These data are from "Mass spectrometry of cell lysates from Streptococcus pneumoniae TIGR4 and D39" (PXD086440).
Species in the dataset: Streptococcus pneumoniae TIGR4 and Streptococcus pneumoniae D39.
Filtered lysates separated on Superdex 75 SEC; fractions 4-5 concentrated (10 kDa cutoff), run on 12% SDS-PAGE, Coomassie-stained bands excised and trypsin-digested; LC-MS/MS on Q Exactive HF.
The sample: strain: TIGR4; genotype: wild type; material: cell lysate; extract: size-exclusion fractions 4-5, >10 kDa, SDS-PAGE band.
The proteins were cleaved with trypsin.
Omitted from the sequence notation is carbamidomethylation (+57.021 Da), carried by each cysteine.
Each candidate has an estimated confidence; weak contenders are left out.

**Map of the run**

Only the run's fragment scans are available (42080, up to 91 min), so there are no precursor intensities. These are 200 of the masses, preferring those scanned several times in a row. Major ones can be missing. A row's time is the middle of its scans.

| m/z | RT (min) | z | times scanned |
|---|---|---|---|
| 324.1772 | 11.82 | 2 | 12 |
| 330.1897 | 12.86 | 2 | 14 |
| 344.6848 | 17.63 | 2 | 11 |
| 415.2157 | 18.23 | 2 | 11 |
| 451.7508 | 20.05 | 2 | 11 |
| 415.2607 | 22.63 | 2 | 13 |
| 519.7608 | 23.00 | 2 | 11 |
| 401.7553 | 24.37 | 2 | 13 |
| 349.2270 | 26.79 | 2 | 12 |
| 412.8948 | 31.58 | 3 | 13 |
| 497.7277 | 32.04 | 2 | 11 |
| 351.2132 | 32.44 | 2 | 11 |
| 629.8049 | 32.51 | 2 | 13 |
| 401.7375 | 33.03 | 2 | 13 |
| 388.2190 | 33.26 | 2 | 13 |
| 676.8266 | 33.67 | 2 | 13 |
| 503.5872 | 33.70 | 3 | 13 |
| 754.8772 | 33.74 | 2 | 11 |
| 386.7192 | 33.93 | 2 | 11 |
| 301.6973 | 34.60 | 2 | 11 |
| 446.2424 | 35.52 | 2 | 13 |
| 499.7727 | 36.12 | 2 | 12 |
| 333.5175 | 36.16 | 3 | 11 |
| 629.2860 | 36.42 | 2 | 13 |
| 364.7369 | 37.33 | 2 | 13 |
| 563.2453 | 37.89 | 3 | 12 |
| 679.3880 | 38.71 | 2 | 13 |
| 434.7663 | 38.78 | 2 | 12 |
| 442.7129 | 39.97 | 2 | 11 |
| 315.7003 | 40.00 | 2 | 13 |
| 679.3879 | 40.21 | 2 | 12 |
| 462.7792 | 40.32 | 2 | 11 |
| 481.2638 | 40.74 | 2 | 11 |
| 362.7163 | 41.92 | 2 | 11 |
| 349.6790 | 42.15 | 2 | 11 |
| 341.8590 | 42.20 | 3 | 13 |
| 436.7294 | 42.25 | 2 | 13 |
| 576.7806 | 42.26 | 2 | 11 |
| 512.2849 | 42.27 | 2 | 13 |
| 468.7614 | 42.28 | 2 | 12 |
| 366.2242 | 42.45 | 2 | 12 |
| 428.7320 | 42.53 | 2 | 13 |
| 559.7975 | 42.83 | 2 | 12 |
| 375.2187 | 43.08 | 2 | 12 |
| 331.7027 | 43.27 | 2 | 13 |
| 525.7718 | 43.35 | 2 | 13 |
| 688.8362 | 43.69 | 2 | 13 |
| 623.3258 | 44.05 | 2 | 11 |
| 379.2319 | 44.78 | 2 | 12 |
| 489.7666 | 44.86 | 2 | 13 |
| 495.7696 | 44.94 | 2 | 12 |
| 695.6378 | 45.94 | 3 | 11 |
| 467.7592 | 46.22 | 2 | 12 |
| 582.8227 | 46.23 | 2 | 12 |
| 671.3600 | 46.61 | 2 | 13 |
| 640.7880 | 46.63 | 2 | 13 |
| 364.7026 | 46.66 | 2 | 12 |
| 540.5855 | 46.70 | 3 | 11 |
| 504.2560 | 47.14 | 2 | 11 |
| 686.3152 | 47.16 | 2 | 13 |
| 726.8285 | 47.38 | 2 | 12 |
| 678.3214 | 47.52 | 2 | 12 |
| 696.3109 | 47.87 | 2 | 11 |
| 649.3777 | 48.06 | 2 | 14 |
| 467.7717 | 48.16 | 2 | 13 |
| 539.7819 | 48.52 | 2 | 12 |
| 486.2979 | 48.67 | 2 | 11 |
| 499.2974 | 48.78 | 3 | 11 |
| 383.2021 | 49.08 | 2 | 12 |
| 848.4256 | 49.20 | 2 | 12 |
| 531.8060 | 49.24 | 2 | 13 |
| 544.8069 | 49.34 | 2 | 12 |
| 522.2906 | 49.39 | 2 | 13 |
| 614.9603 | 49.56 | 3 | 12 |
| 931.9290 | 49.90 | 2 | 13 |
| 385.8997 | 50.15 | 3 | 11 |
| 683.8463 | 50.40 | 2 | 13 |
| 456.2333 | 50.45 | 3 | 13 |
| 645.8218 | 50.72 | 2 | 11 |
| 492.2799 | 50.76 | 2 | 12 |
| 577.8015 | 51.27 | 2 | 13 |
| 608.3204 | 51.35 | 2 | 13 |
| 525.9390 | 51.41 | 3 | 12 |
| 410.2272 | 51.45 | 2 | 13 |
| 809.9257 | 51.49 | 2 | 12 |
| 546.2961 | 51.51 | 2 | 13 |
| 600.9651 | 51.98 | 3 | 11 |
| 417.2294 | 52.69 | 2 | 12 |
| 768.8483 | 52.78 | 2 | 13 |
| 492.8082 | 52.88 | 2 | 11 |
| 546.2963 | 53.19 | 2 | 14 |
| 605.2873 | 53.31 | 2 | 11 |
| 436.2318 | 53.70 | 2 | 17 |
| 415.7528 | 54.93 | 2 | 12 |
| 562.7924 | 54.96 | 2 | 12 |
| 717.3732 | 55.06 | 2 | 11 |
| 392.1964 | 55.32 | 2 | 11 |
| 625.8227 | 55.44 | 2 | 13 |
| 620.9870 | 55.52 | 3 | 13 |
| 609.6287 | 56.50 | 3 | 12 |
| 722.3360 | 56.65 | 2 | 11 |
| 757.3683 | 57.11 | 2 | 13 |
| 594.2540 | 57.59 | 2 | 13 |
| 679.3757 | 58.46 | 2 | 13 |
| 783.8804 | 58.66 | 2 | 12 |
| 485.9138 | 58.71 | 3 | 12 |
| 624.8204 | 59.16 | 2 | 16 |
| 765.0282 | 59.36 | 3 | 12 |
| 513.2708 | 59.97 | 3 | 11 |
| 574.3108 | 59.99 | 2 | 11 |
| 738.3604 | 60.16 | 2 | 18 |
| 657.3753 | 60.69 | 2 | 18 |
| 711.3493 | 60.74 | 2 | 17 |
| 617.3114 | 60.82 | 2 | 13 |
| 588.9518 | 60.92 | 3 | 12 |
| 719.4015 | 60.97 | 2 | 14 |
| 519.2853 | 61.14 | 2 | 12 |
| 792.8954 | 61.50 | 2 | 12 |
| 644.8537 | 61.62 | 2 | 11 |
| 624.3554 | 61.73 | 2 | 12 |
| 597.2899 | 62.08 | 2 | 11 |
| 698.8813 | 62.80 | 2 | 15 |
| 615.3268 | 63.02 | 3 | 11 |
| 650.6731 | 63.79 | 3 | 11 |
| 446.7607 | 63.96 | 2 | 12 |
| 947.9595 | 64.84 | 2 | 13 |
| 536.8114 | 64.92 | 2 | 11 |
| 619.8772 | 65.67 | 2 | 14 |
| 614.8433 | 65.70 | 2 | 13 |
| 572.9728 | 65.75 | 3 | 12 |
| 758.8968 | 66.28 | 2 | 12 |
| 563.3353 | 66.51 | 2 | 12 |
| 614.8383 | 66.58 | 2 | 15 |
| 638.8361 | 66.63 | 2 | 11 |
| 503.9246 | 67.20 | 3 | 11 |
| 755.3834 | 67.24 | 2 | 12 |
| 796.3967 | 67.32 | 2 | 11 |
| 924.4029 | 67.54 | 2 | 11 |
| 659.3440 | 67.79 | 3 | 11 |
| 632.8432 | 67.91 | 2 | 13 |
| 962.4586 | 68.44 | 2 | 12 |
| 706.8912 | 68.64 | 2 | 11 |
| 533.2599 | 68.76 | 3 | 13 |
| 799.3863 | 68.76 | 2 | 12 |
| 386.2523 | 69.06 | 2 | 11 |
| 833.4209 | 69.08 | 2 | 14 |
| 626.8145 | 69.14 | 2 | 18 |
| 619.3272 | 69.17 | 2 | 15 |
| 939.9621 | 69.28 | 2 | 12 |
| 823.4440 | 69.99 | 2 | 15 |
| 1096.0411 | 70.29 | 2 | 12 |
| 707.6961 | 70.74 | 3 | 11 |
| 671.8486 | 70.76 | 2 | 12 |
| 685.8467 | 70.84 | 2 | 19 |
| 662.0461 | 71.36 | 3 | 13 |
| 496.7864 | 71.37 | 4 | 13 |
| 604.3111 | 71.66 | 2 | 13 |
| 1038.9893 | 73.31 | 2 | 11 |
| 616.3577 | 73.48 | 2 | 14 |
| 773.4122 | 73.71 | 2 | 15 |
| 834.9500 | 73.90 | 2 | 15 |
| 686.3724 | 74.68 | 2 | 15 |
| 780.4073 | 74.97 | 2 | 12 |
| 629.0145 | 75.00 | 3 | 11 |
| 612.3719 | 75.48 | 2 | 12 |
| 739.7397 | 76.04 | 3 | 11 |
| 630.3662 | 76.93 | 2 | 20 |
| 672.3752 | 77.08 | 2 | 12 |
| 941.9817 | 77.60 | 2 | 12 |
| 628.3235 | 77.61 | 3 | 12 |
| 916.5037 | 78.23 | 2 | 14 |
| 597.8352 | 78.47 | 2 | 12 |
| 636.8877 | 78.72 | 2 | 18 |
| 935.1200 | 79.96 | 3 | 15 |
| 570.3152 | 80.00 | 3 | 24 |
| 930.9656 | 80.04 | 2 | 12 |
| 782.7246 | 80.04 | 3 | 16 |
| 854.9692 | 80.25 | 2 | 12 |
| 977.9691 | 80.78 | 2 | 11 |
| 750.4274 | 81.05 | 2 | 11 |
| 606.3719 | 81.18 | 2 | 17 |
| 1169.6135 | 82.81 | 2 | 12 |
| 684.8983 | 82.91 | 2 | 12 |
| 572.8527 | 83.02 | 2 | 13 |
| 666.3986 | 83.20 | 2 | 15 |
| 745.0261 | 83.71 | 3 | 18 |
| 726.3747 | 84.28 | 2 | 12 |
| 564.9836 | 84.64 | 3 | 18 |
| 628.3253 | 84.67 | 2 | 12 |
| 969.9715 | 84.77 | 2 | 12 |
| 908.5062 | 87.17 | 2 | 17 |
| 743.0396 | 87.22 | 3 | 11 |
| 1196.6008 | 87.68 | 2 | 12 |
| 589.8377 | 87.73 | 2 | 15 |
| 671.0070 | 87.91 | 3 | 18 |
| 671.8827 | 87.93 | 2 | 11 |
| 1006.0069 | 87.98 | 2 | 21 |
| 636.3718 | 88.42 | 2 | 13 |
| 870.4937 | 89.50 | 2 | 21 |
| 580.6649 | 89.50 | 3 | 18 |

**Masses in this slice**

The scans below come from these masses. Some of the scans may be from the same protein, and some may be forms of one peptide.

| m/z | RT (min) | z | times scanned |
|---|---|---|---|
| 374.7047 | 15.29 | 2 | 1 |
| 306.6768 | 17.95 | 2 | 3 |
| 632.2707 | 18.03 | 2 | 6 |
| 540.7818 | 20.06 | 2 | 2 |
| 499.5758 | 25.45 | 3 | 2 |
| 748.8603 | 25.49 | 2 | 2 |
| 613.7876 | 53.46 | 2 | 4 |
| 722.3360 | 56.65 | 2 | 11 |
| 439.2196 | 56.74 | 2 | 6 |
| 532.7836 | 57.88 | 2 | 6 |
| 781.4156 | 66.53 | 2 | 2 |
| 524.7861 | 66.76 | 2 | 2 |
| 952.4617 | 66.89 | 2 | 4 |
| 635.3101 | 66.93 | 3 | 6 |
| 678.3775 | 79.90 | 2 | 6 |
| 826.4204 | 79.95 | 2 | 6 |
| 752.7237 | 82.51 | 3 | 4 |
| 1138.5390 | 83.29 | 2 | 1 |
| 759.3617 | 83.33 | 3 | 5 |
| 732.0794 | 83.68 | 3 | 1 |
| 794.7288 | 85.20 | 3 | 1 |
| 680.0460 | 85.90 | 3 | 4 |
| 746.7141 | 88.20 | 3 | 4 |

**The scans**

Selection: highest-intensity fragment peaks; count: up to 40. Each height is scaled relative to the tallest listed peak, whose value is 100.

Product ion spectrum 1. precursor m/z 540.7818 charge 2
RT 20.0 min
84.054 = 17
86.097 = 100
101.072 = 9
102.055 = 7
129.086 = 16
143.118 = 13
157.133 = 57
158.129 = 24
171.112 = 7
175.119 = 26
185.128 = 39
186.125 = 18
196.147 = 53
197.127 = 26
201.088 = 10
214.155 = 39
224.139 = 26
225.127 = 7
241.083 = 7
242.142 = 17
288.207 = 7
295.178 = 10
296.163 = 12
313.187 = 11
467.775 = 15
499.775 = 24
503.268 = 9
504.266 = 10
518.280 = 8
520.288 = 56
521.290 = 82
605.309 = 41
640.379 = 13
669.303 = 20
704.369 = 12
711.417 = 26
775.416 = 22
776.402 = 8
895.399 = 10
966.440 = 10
Top hit: QLAVSM[Oxidation]M[Oxidation]IR
Match probability: 99%
Protein: Aminopeptidase (pepN, A0A0H2ZN13)
Marked peaks:
- L/I immonium, 86.10
- y5-CH4SO+, 605.31
- a2+, 214.16
- y1+, 175.12
- b2-H2O+, 224.14
- y7-CH4SO+, 775.42
- y5+, 669.30
- b3-NH3+, 296.16
- b3+, 313.19
- b3-H2O+, 295.18
- a1+, 101.07
- b2-NH3+, 225.13
- y2+, 288.21

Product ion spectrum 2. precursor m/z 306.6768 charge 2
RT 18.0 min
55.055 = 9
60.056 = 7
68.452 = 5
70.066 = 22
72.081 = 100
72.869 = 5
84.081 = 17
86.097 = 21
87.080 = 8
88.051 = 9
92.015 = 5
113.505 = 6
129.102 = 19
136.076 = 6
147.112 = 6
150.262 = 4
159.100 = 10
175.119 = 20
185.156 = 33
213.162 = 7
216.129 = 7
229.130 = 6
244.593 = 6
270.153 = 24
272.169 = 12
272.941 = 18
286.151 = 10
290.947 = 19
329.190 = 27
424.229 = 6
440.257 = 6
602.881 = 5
Top hit: not identified

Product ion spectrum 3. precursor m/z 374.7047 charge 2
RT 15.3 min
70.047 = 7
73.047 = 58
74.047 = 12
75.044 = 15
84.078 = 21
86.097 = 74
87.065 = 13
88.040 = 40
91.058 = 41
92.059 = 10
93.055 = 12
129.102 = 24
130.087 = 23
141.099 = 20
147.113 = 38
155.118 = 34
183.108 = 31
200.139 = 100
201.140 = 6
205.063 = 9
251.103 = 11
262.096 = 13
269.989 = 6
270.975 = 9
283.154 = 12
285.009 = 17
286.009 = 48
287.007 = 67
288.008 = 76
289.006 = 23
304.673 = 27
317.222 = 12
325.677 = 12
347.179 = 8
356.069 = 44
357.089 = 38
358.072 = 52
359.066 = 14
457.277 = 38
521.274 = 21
Top hit: NIGM[Oxidation]GIK
Match probability: 98%
Protein: Aminopeptidase (pepN, A0A0H2ZN13)
Marked peaks:
- a2+, 200.14
- L/I immonium, 86.10
- y5-CH4SO+, 457.28
- y1+, 147.11
- y1-H2O+, 129.10
- y1-NH3+, 130.09
- y5+, 521.27
- y3+, 317.22

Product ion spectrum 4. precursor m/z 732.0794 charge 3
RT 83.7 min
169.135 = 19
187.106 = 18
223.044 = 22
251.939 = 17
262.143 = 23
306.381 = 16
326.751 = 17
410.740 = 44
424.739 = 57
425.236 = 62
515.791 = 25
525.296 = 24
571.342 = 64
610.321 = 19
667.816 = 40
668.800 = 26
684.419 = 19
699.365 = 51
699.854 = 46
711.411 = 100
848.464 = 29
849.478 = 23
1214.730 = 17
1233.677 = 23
Top hit: RLLAEAGHISYADLLPVLDK
Match probability: 90%
Protein: Aminopeptidase (pepN, A0A0H2ZN13)
Marked peaks:
- b7+, 711.41
- y5+, 571.34
- PVLD internal, 425.24
- b8++, 424.74
- b13++, 699.37
- b8+, 848.46
- b10-H2O++, 515.79
- y2+, 262.14
- y11+, 1233.68
- y6+, 684.42

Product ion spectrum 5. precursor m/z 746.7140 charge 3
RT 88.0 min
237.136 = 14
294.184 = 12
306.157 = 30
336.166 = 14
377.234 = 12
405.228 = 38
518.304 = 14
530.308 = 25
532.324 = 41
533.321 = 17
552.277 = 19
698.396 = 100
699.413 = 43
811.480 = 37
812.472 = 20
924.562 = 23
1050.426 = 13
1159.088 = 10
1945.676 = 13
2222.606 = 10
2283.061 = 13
Top hit: AALGGDM[Oxidation]SFDSFVILPAHVFK
Match probability: 90%
Protein: Aminopeptidase (pepN, A0A0H2ZN13)
Marked peaks:
- y6+, 698.40
- y7+, 811.48
- PAH internal, 306.16
- y4+, 530.31
- y8+, 924.56
- HV internal, 237.14
- b11-H2O+, 1050.43
- y2+, 294.18

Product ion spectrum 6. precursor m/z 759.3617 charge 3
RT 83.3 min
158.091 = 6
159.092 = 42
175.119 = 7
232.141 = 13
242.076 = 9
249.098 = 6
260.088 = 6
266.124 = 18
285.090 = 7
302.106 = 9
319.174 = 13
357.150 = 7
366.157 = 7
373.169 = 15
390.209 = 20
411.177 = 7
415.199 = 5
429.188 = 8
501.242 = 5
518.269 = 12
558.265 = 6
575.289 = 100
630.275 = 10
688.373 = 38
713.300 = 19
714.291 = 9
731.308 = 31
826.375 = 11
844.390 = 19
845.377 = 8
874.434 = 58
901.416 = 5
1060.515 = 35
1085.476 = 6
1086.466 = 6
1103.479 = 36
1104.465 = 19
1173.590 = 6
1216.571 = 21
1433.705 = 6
Top hit: HQYSNTIGSDLWDALGQASGR
Match probability: 99%
Protein: Aminopeptidase (pepN, A0A0H2ZN13)
Marked peaks:
- y6+, 575.29
- y9+, 874.43
- W immonium, 159.09
- y7+, 688.37
- b10+, 1103.48
- y10+, 1060.52
- b6+, 731.31
- b11+, 1216.57
- y4+, 390.21
- b6-H2O+, 713.30
- b7+, 844.39
- b2+, 266.12
- IGSD internal, 373.17
- y2+, 232.14
- y3+, 319.17
- y5+, 518.27
- b7-H2O+, 826.38
- b6-NH3+, 714.29
- GSD-H2O internal, 242.08
- b3+, 429.19
- b6-H2O++, 357.15
- y1+, 175.12
- b6++, 366.16
- b3-H2O+, 411.18
- GSD internal, 260.09
- y6-NH3+, 558.27
- y11+, 1173.59
- y1-NH3+, 158.09
- b2-NH3+, 249.10
- b10-H2O+, 1085.48
- b8+, 901.42
- y5-NH3+, 501.24
- DLW internal, 415.20

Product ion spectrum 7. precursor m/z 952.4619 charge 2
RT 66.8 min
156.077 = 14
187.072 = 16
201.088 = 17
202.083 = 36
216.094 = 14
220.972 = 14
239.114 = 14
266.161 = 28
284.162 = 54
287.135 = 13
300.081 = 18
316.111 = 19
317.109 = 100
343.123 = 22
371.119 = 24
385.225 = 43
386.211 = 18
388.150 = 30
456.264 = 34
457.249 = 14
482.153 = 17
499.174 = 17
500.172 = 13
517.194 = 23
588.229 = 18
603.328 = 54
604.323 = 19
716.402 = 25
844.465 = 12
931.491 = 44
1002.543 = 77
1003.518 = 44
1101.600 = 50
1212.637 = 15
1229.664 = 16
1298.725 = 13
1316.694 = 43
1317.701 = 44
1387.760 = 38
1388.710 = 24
Top hit: SNDAEASQVASQIFATHK
Match probability: 99%
Protein: Aminopeptidase (pepN, A0A0H2ZN13)
Marked peaks:
- b3+, 317.11
- y9+, 1002.54
- y5+, 603.33
- y10+, 1101.60
- y8+, 931.49
- y12+ M+1, 1317.70
- y12+, 1316.69
- y3+, 385.23
- y13+, 1387.76
- b2+, 202.08
- y4+, 456.26
- b4+, 388.15
- y2-H2O+, 266.16
- y6+, 716.40
- b4-NH3+, 371.12
- b5+, 517.19
- b3-NH3+, 300.08
- b6+, 588.23
- b5-H2O+, 499.17
- AE internal, 201.09
- DA internal, 187.07
- y11+, 1229.66
- y11-NH3+, 1212.64
- TH internal, 239.11
- ASQ internal, 287.14
- b5-NH3+, 500.17
- y7+, 844.47

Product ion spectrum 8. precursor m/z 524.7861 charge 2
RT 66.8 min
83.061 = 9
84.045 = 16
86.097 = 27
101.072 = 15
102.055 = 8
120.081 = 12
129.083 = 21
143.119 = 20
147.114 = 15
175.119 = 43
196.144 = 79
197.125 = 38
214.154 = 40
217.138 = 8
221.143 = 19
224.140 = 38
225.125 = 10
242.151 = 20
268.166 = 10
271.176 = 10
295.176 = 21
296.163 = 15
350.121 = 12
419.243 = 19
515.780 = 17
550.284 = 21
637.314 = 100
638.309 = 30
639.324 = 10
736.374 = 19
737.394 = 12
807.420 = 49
Top hit: QLAVSMMIR
Match probability: 99%
Protein: Aminopeptidase (pepN, A0A0H2ZN13)
Marked peaks:
- y5+, 637.31
- y7+, 807.42
- y1+, 175.12
- a2+, 214.15
- b2-H2O+, 224.14
- L/I immonium, 86.10
- y4+, 550.28
- b3-H2O+, 295.18
- b2+, 242.15
- y3+, 419.24
- precursor-H2O++, 515.78
- Q-NH3 immonium, 84.05
- b3-NH3+, 296.16
- a1+, 101.07
- SMM internal, 350.12
- b2-NH3+, 225.13
- y2-NH3+, 271.18

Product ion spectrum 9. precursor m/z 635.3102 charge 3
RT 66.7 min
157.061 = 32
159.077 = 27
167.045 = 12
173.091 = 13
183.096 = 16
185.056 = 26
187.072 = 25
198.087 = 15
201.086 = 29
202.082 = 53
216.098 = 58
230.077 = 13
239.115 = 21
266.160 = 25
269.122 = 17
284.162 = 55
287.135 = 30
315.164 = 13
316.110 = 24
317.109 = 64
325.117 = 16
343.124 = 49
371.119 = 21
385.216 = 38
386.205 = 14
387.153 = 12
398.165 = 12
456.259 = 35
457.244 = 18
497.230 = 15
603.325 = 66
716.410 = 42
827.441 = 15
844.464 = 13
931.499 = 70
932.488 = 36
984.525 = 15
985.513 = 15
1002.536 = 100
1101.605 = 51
The same neutral mass as scan 7, at another charge and at about the same time. The peaks in common include scan 7's y3+, y4+, y5+, y6+, y7+, y8+, y9+ and y10+.
Top hit: SNDAEASQVASQIFATHK
Match probability: 99%
Protein: Aminopeptidase (pepN, A0A0H2ZN13)
Marked peaks:
- y9+, 1002.54
- y8+, 931.50
- y5+, 603.33
- b3+, 317.11
- SQ internal, 216.10
- b2+, 202.08
- y10+, 1101.61
- y6+, 716.41
- y3+, 385.22
- y4+, 456.26
- ASQ internal, 287.14
- AE internal, 201.09
- AS internal, 159.08
- b2-NH3+, 185.06
- y2-H2O+, 266.16
- DA internal, 187.07
- TH internal, 239.12
- b4-NH3+, 371.12
- y8-H2O++, 457.24
- ASQ-H2O internal, 269.12
- y9-H2O+, 984.53
- y7-NH3+, 827.44
- y9-NH3+, 985.51
- SQ-H2O internal, 198.09
- ASQV internal, 386.21
- SQV internal, 315.16
- ND internal, 230.08
- AT internal, 173.09
- y7+, 844.46
- DAEA internal, 387.15

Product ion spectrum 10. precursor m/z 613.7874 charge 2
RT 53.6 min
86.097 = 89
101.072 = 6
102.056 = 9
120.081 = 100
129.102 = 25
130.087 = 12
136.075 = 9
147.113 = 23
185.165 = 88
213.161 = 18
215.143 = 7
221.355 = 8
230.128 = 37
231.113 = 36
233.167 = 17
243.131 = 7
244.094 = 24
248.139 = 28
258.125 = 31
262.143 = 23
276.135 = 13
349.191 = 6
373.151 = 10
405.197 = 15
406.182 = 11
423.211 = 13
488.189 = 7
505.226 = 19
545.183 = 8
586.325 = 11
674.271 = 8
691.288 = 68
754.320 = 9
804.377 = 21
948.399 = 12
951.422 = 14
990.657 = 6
Top hit: QFFIGENEDK
Match probability: 99%
Protein: Aminopeptidase (pepN, A0A0H2ZN13)
Marked peaks:
- F immonium, 120.08
- L/I immonium, 86.10
- y6+, 691.29
- b2-H2O+, 258.13
- a2+, 248.14
- y1-H2O+, 129.10
- EN internal, 244.09
- y1+, 147.11
- y2+, 262.14
- y7+, 804.38
- y4+, 505.23
- b3-H2O+, 405.20
- b2+, 276.14
- y1-NH3+, 130.09
- b3-NH3+, 406.18
- E immonium, 102.06
- y6-NH3+, 674.27
- a1+, 101.07

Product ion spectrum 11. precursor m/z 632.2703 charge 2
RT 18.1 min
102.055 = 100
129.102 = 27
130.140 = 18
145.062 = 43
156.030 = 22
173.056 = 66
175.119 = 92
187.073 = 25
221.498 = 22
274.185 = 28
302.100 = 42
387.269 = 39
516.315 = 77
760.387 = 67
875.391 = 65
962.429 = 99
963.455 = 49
Top hit: DGESDEDELVR
Match probability: 99%
Protein: Aminopeptidase (pepN, A0A0H2ZN13)
Marked peaks:
- E immonium, 102.06
- y8+, 962.43
- y1+, 175.12
- y4+, 516.32
- y6+, 760.39
- b2+, 173.06
- a2+, 145.06
- b3+, 302.10
- y3+, 387.27
- y2+, 274.19
- GE internal, 187.07

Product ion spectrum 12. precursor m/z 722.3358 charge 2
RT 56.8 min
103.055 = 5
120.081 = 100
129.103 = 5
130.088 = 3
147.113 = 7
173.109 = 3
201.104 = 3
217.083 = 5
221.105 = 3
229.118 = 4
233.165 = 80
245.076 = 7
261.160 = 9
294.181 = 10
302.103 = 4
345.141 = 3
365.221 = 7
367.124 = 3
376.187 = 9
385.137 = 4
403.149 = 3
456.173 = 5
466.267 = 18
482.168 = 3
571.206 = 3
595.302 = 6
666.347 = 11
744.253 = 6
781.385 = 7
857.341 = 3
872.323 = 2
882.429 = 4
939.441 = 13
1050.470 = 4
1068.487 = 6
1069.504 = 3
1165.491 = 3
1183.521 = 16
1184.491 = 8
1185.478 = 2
Top hit: FIDEGTDAETAFK
Match probability: 99%
Protein: Aminopeptidase (pepN, A0A0H2ZN13)
Marked peaks:
- F immonium, 120.08
- a2+, 233.17
- y4+, 466.27
- y11+, 1183.52
- y9+, 939.44
- y6+, 666.35
- y2+, 294.18
- b2+, 261.16
- b3+, 376.19
- y3+, 365.22
- y1+, 147.11
- DE internal, 245.08
- y10+, 1068.49
- y1-H2O+, 129.10
- TD internal, 217.08
- y8+, 882.43
- ID internal, 229.12
- y10-H2O+, 1050.47
- y1-NH3+, 130.09
- GTDA internal, 345.14
- DEGT internal, 403.15
- y11-H2O+, 1165.49

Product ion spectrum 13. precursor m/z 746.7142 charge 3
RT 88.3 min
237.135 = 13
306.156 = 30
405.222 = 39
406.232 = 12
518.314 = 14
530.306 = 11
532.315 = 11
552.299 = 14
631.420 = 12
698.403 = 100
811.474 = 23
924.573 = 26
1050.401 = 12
Same precursor as scan 5 and at about the same time. The peaks in common include that scan's y4+, y6+, y7+ and y8+.
Top hit: AALGGDM[Oxidation]SFDSFVILPAHVFK
Match probability: 60%
Protein: Aminopeptidase (pepN, A0A0H2ZN13), if the peptide is right
Marked peaks:
- y6+, 698.40
- PAHV internal, 405.22
- PAH internal, 306.16
- y8+, 924.57
- y7+, 811.47
- HV internal, 237.14
- b11-H2O+, 1050.40
- y4+, 530.31

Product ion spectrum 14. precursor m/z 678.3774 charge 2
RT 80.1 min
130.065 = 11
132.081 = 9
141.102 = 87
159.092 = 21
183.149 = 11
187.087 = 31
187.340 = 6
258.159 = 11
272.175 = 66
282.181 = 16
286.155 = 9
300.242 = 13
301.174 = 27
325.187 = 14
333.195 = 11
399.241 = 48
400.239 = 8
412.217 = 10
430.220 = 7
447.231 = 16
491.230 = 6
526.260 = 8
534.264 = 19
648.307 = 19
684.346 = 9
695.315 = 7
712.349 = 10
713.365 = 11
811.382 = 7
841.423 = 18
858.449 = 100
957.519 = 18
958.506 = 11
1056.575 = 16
Top hit: LWVVPLNSNWK
Match probability: 99%
Protein: Aminopeptidase (pepN, A0A0H2ZN13)
Marked peaks:
- y7+, 858.45
- a2+, 272.18
- b3+, 399.24
- W immonium, 159.09
- y5+, 648.31
- y4+, 534.26
- y7-NH3+, 841.42
- y8+, 957.52
- y3+, 447.23
- y9+, 1056.58
- PLN internal, 325.19
- y2+, 333.20
- WV-CO internal, 258.16
- PLNS internal, 412.22
- WV internal, 286.16
- PLNSN internal, 526.26

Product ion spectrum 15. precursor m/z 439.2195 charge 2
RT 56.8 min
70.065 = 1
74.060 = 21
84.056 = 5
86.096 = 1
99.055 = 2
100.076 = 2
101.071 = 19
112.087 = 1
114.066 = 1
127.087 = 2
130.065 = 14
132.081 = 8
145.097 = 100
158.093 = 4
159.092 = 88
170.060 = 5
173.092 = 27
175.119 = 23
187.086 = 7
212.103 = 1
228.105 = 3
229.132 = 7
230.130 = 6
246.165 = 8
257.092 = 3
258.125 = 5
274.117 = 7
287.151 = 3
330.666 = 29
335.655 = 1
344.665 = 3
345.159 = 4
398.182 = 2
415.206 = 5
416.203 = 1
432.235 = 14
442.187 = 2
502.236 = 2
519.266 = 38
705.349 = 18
Top hit: TAWSWAR
Match probability: 99%
Protein: Aminopeptidase (pepN, A0A0H2ZN13)
Marked peaks:
- a2+, 145.10
- W immonium, 159.09
- y4+, 519.27
- b2+, 173.09
- y1+, 175.12
- a1+, 74.06
- y5+, 705.35
- y3+, 432.24
- y2-NH3+, 229.13
- WS internal, 274.12
- AW-CO internal, 230.13
- y3-NH3+, 415.21
- AW internal, 258.13
- y1-NH3+, 158.09
- AWS internal, 345.16
- y5-NH3++, 344.67
- y4-NH3+, 502.24
- R-NH3 immonium, 112.09

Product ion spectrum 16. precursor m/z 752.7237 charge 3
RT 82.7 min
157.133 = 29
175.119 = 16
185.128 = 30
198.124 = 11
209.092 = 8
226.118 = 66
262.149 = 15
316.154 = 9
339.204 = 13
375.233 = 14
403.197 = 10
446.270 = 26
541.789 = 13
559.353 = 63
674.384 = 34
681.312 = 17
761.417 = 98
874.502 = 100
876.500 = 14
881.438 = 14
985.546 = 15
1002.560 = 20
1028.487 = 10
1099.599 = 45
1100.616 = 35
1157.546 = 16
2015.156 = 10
Top hit: LAEYKEFFEPQLSDLALSR
Match probability: 99%
Protein: Aminopeptidase (pepN, A0A0H2ZN13)
Marked peaks:
- y8+, 874.50
- y7+, 761.42
- PQ internal, 226.12
- y5+, 559.35
- y10+, 1099.60
- y6+, 674.38
- b2+, 185.13
- a2+, 157.13
- y4+, 446.27
- y9+, 1002.56
- y1+, 175.12
- b9+, 1157.55
- y9-NH3+, 985.55
- y2+, 262.15
- y3+, 375.23
- b7+, 881.44
- y10-NH3++, 541.79
- PQL internal, 339.20
- PQ-CO internal, 198.12

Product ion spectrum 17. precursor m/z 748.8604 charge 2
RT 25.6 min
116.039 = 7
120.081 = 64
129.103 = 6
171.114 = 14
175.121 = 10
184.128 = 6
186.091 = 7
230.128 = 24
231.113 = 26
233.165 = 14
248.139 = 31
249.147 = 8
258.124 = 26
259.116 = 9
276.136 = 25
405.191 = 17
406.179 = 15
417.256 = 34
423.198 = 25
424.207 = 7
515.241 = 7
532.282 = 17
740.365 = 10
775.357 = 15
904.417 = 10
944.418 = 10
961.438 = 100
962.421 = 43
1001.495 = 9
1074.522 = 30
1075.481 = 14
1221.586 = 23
Against scan 10, the neutral mass is about 270.15 Da heavier. Shared peaks include scan 10's b2+. Shifted by that mass: that scan's y1+ to 417.26 (y3+ here), y2+ to 532.28 (y4+ here), y4+ to 775.36 (y6+ here), y6+ to 961.44 (y8+ here), y7+ to 1074.52 (y9+ here).
Top hit: QFFIGENEDKNR
Match probability: 99%
Protein: Aminopeptidase (pepN, A0A0H2ZN13)
Marked peaks:
- y8+, 961.44
- F immonium, 120.08
- y3+, 417.26
- a2+, 248.14
- y9+, 1074.52
- b2-H2O+, 258.12
- b3+, 423.20
- b2+, 276.14
- y10+, 1221.59
- b3-H2O+, 405.19
- y4+, 532.28
- y6+, 775.36
- b3-NH3+, 406.18
- IG internal, 171.11
- y7+, 904.42
- y8-NH3+, 944.42
- y1+, 175.12

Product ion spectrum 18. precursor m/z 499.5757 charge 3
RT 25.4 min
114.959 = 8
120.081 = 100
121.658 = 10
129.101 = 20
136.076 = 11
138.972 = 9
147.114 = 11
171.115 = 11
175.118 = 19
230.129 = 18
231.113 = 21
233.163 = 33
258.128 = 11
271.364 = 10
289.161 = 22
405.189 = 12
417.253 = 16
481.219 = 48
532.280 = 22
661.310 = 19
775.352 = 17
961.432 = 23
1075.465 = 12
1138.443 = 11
The same neutral mass as scan 17, at another charge and at about the same time. Recurring here: scan 17's y1+, y3+, y4+ and y8+.
Top hit: QFFIGENEDKNR
Match probability: 90%
Protein: Aminopeptidase (pepN, A0A0H2ZN13)
Marked peaks:
- F immonium, 120.08
- y8++, 481.22
- y8+, 961.43
- y4+, 532.28
- y2+, 289.16
- y1+, 175.12
- y3+, 417.25
- b3-H2O+, 405.19

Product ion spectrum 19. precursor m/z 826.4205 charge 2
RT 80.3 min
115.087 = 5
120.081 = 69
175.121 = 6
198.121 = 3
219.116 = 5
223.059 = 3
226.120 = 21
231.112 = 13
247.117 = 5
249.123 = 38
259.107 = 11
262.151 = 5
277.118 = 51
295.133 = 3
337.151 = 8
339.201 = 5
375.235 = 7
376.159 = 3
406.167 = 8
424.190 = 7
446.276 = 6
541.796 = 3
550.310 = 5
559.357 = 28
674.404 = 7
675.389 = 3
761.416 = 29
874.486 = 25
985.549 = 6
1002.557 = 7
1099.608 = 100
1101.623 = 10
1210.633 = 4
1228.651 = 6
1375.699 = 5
Compared with scan 16, the neutral mass is about 604.32 Da lighter. Recurring here: scan 16's y1+, y2+, y3+, y4+, y5+, y7+, y9+ and y10+. Moved by the same mass: scan 16's b7+ to 277.12 (b2+ here).
Top hit: EFFEPQLSDLALSR
Match probability: 99%
Protein: Aminopeptidase (pepN, A0A0H2ZN13)
Marked peaks:
- y10+, 1099.61
- F immonium, 120.08
- b2+, 277.12
- a2+, 249.12
- y7+, 761.42
- y5+, 559.36
- PQ internal, 226.12
- b2-H2O+, 259.11
- y9+, 1002.56
- b3+, 424.19
- y3+, 375.24
- y11+, 1228.65
- y4+, 446.28
- y1+, 175.12
- y10++, 550.31
- PQL internal, 339.20
- y2+, 262.15
- y11-H2O+, 1210.63
- y10-NH3++, 541.80
- PQ-CO internal, 198.12

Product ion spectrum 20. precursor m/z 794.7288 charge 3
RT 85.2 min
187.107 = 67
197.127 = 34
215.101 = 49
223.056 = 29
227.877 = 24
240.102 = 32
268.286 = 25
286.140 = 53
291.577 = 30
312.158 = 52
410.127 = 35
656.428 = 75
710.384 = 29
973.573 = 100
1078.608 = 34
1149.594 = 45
Top hit: DVAAFM[Oxidation]DSWLEQPGYPVLTVK
Match probability: 60%
Protein: Aminopeptidase (pepN, A0A0H2ZN13), if the peptide is right
Marked peaks:
- y9+, 973.57
- y6+, 656.43
- a2+, 187.11
- b3+, 286.14
- b2+, 215.10
- PV internal, 197.13

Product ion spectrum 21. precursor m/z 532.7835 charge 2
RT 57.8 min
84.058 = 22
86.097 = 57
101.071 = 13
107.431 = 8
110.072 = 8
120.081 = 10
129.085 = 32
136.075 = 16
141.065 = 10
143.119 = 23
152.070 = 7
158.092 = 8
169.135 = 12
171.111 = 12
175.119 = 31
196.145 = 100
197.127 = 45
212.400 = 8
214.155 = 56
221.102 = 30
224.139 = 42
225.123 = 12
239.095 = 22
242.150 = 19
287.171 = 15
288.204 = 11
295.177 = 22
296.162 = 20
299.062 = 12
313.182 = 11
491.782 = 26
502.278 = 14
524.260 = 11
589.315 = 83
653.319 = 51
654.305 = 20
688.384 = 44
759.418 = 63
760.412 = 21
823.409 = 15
Compared with scan 1, the neutral mass is about 16.00 Da lighter. Recurring here: scan 1's b3+, y1+ and y2+. Shifted by that mass: scan 1's y5+ to 653.32.
Top hit: QLAVSM[Oxidation]MIR
Match probability: 50%
Alternatives: QLAVSMM[Oxidation]IR - 45%
Protein: Aminopeptidase (pepN, A0A0H2ZN13)
Marked peaks (top candidate):
- y5-CH4SO+, 589.32
- y7-CH4SO+, 759.42
- L/I immonium, 86.10
- a2+, 214.16
- y5+, 653.32
- y6-CH4SO+, 688.38
- b2-H2O+, 224.14
- y1+, 175.12
- b3-H2O+, 295.18
- b3-NH3+, 296.16
- b2+, 242.15
- y7+, 823.41
- y4-CH4SO+, 502.28
- a1+, 101.07
- b2-NH3+, 225.12
- y2+, 288.20
- precursor-NH3++, 524.26
- b3+, 313.18
- y1-NH3+, 158.09

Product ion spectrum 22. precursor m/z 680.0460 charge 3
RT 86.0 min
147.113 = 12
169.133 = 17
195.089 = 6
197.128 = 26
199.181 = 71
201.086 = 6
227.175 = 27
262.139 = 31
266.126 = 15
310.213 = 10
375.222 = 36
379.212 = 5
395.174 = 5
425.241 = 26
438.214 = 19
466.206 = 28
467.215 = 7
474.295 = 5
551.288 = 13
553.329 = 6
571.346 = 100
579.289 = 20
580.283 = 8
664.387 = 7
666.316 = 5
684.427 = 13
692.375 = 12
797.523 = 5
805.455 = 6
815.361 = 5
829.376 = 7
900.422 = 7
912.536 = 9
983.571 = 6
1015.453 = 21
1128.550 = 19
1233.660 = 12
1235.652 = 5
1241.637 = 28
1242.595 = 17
Compared with scan 4, this peptide measures about 156.10 Da lighter. Recurring here: scan 4's y2+, y5+, y6+ and y11+. Moved by the same mass: that scan's b8+ to 692.38 (b7+ here).
Top hit: LLAEAGHISYADLLPVLDK
Match probability: 99%
Protein: Aminopeptidase (pepN, A0A0H2ZN13)
Marked peaks:
- y5+, 571.35
- a2+, 199.18
- y3+, 375.22
- y2+, 262.14
- b12+, 1241.64
- b2+, 227.18
- PVLD internal, 425.24
- PV internal, 197.13
- PV-CO internal, 169.13
- AGH internal, 266.13
- y6+, 684.43
- y11+, 1233.66
- y1+, 147.11
- b7+, 692.38
- LPV internal, 310.21
- y8+, 912.54
- y5-H2O+, 553.33
- GH internal, 195.09
- y9+, 983.57
- b8+, 805.46
- AE internal, 201.09
- y7+, 797.52
- y4+, 474.30

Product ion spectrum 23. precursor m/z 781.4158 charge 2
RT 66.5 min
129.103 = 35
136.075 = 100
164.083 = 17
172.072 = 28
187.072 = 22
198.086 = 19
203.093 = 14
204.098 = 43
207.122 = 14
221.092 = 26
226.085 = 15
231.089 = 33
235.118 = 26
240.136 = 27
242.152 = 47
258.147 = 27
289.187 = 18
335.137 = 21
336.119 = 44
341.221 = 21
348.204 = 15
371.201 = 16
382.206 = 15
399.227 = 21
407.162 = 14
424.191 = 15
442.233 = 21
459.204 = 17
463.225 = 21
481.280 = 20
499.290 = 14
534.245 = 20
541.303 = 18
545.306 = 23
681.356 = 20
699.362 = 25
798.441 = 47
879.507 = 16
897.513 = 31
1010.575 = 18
Top hit: EKAAVEAVVLQYGNA
Match probability: 50%
Alternatives: EKAAVEAVVIQYGNA - 50%
Protein: Aminopeptidase (pepN, A0A0H2ZN13)
Marked peaks (top candidate):
- Y immonium, 136.08
- LQ internal, 242.15
- b8+, 798.44
- y2+, 204.10
- b9+, 897.51
- GN internal, 172.07
- b2-H2O+, 240.14
- b2+, 258.15
- YG internal, 221.09
- b7+, 699.36
- y2-NH3+, 187.07
- VEAV internal, 399.23
- VLQ internal, 341.22
- YGN internal, 335.14
- b7-H2O+, 681.36
- b5-H2O+, 481.28
- b10+, 1010.58
- b9-H2O+, 879.51
- y4+, 424.19
- b4-H2O+, 382.21
- b5+, 499.29
- y4-NH3+, 407.16

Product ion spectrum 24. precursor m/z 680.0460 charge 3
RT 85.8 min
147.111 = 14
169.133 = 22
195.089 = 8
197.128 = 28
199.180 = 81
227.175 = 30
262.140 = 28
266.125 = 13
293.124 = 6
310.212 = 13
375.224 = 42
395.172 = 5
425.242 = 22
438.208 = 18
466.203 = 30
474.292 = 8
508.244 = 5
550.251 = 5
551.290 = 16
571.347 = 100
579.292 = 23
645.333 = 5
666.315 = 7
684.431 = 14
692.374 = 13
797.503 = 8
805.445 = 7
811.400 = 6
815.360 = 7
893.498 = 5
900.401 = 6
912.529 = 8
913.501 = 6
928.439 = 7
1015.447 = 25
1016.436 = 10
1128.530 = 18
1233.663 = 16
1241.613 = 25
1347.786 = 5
The same precursor as scan 22 and at about the same time. Recurring here: scan 22's y1+, y2+, y3+, y4+, y5+, y6+, y8+ and y11+.
Top hit: LLAEAGHISYADLLPVLDK
Match probability: 99%
Protein: Aminopeptidase (pepN, A0A0H2ZN13)
Marked peaks:
- y5+, 571.35
- a2+, 199.18
- y3+, 375.22
- b2+, 227.18
- y2+, 262.14
- PV internal, 197.13
- b12+, 1241.61
- PV-CO internal, 169.13
- y11+, 1233.66
- y1+, 147.11
- y6+, 684.43
- b7+, 692.37
- LPV internal, 310.21
- AGH internal, 266.13
- y8+, 912.53
- y4+, 474.29
- y7+, 797.50
- GH internal, 195.09
- b8+, 805.45

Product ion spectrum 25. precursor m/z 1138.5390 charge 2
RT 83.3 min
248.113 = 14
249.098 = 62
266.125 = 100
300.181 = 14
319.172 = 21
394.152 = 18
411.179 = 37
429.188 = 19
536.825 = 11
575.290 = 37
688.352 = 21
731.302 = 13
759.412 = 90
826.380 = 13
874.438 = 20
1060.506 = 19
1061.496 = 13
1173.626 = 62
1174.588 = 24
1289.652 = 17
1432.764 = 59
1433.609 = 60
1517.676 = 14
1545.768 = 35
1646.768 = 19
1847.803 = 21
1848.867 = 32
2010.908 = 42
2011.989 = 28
The same neutral mass as scan 6, in a different charge state and at about the same time. Shared peaks include scan 6's b2+, b3+, b6+, y3+, y6+, y9+ and y10+.
Top hit: HQYSNTIGSDLWDALGQASGR
Match probability: 90%
Protein: Aminopeptidase (pepN, A0A0H2ZN13)
Marked peaks:
- b2+, 266.13
- y8+, 759.41
- b2-NH3+, 249.10
- b3-H2O+, 411.18
- y6+, 575.29
- y15+, 1545.77
- y3+, 319.17
- y9+, 874.44
- b3+, 429.19
- y10+, 1060.51
- b13+, 1517.68
- b2-H2O+, 248.11
- b6+, 731.30
- y20-NH3++, 1061.50
- b7-H2O+, 826.38

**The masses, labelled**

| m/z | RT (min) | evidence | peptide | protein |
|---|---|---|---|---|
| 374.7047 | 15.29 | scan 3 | NIGM[Oxidation]GIK | pepN |
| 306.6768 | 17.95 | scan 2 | unassigned | - |
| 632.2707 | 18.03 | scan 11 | DGESDEDELVR | pepN |
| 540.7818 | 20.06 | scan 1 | QLAVSM[Oxidation]M[Oxidation]IR | pepN |
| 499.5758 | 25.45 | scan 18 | QFFIGENEDKNR | pepN |
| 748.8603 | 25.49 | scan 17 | QFFIGENEDKNR | pepN |
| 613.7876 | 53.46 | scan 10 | QFFIGENEDK | pepN |
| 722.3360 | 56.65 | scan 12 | FIDEGTDAETAFK | pepN |
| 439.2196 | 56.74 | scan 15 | TAWSWAR | pepN |
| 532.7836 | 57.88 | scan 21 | QLAVSM[Oxidation]MIR (site uncertain) | pepN |
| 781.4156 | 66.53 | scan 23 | EKAAVEAVVLQYGNA (I or L uncertain) | pepN |
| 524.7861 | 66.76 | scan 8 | QLAVSMMIR | pepN |
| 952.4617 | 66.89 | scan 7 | SNDAEASQVASQIFATHK | pepN |
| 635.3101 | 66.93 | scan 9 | SNDAEASQVASQIFATHK | pepN |
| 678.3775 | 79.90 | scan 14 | LWVVPLNSNWK | pepN |
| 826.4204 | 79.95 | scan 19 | EFFEPQLSDLALSR | pepN |
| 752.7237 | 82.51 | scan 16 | LAEYKEFFEPQLSDLALSR | pepN |
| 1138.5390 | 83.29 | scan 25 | HQYSNTIGSDLWDALGQASGR | pepN |
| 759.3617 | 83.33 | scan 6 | HQYSNTIGSDLWDALGQASGR | pepN |
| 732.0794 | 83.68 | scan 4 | RLLAEAGHISYADLLPVLDK | pepN |
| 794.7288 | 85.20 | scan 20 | DVAAFM[Oxidation]DSWLEQPGYPVLTVK (uncertain) | pepN, if the peptide is right |
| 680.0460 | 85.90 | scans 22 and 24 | LLAEAGHISYADLLPVLDK | pepN |
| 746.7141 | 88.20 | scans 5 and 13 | AALGGDM[Oxidation]SFDSFVILPAHVFK | pepN |

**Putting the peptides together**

- Scans 1, 3, 4, 5, 6, 7, 8, 9, 10, 11, 12, 14, 15, 16, 17, 18, 19, 21, 22, 23, 24 and 25: 16 peptides of Aminopeptidase (pepN, A0A0H2ZN13). These scans cover residues 409-429, 462-484, 553-572, 595-607, 627-664, 758-764, 772-792, 797-822 and 834-848 of its 848 residues. Scans 13 and 20 may belong here too.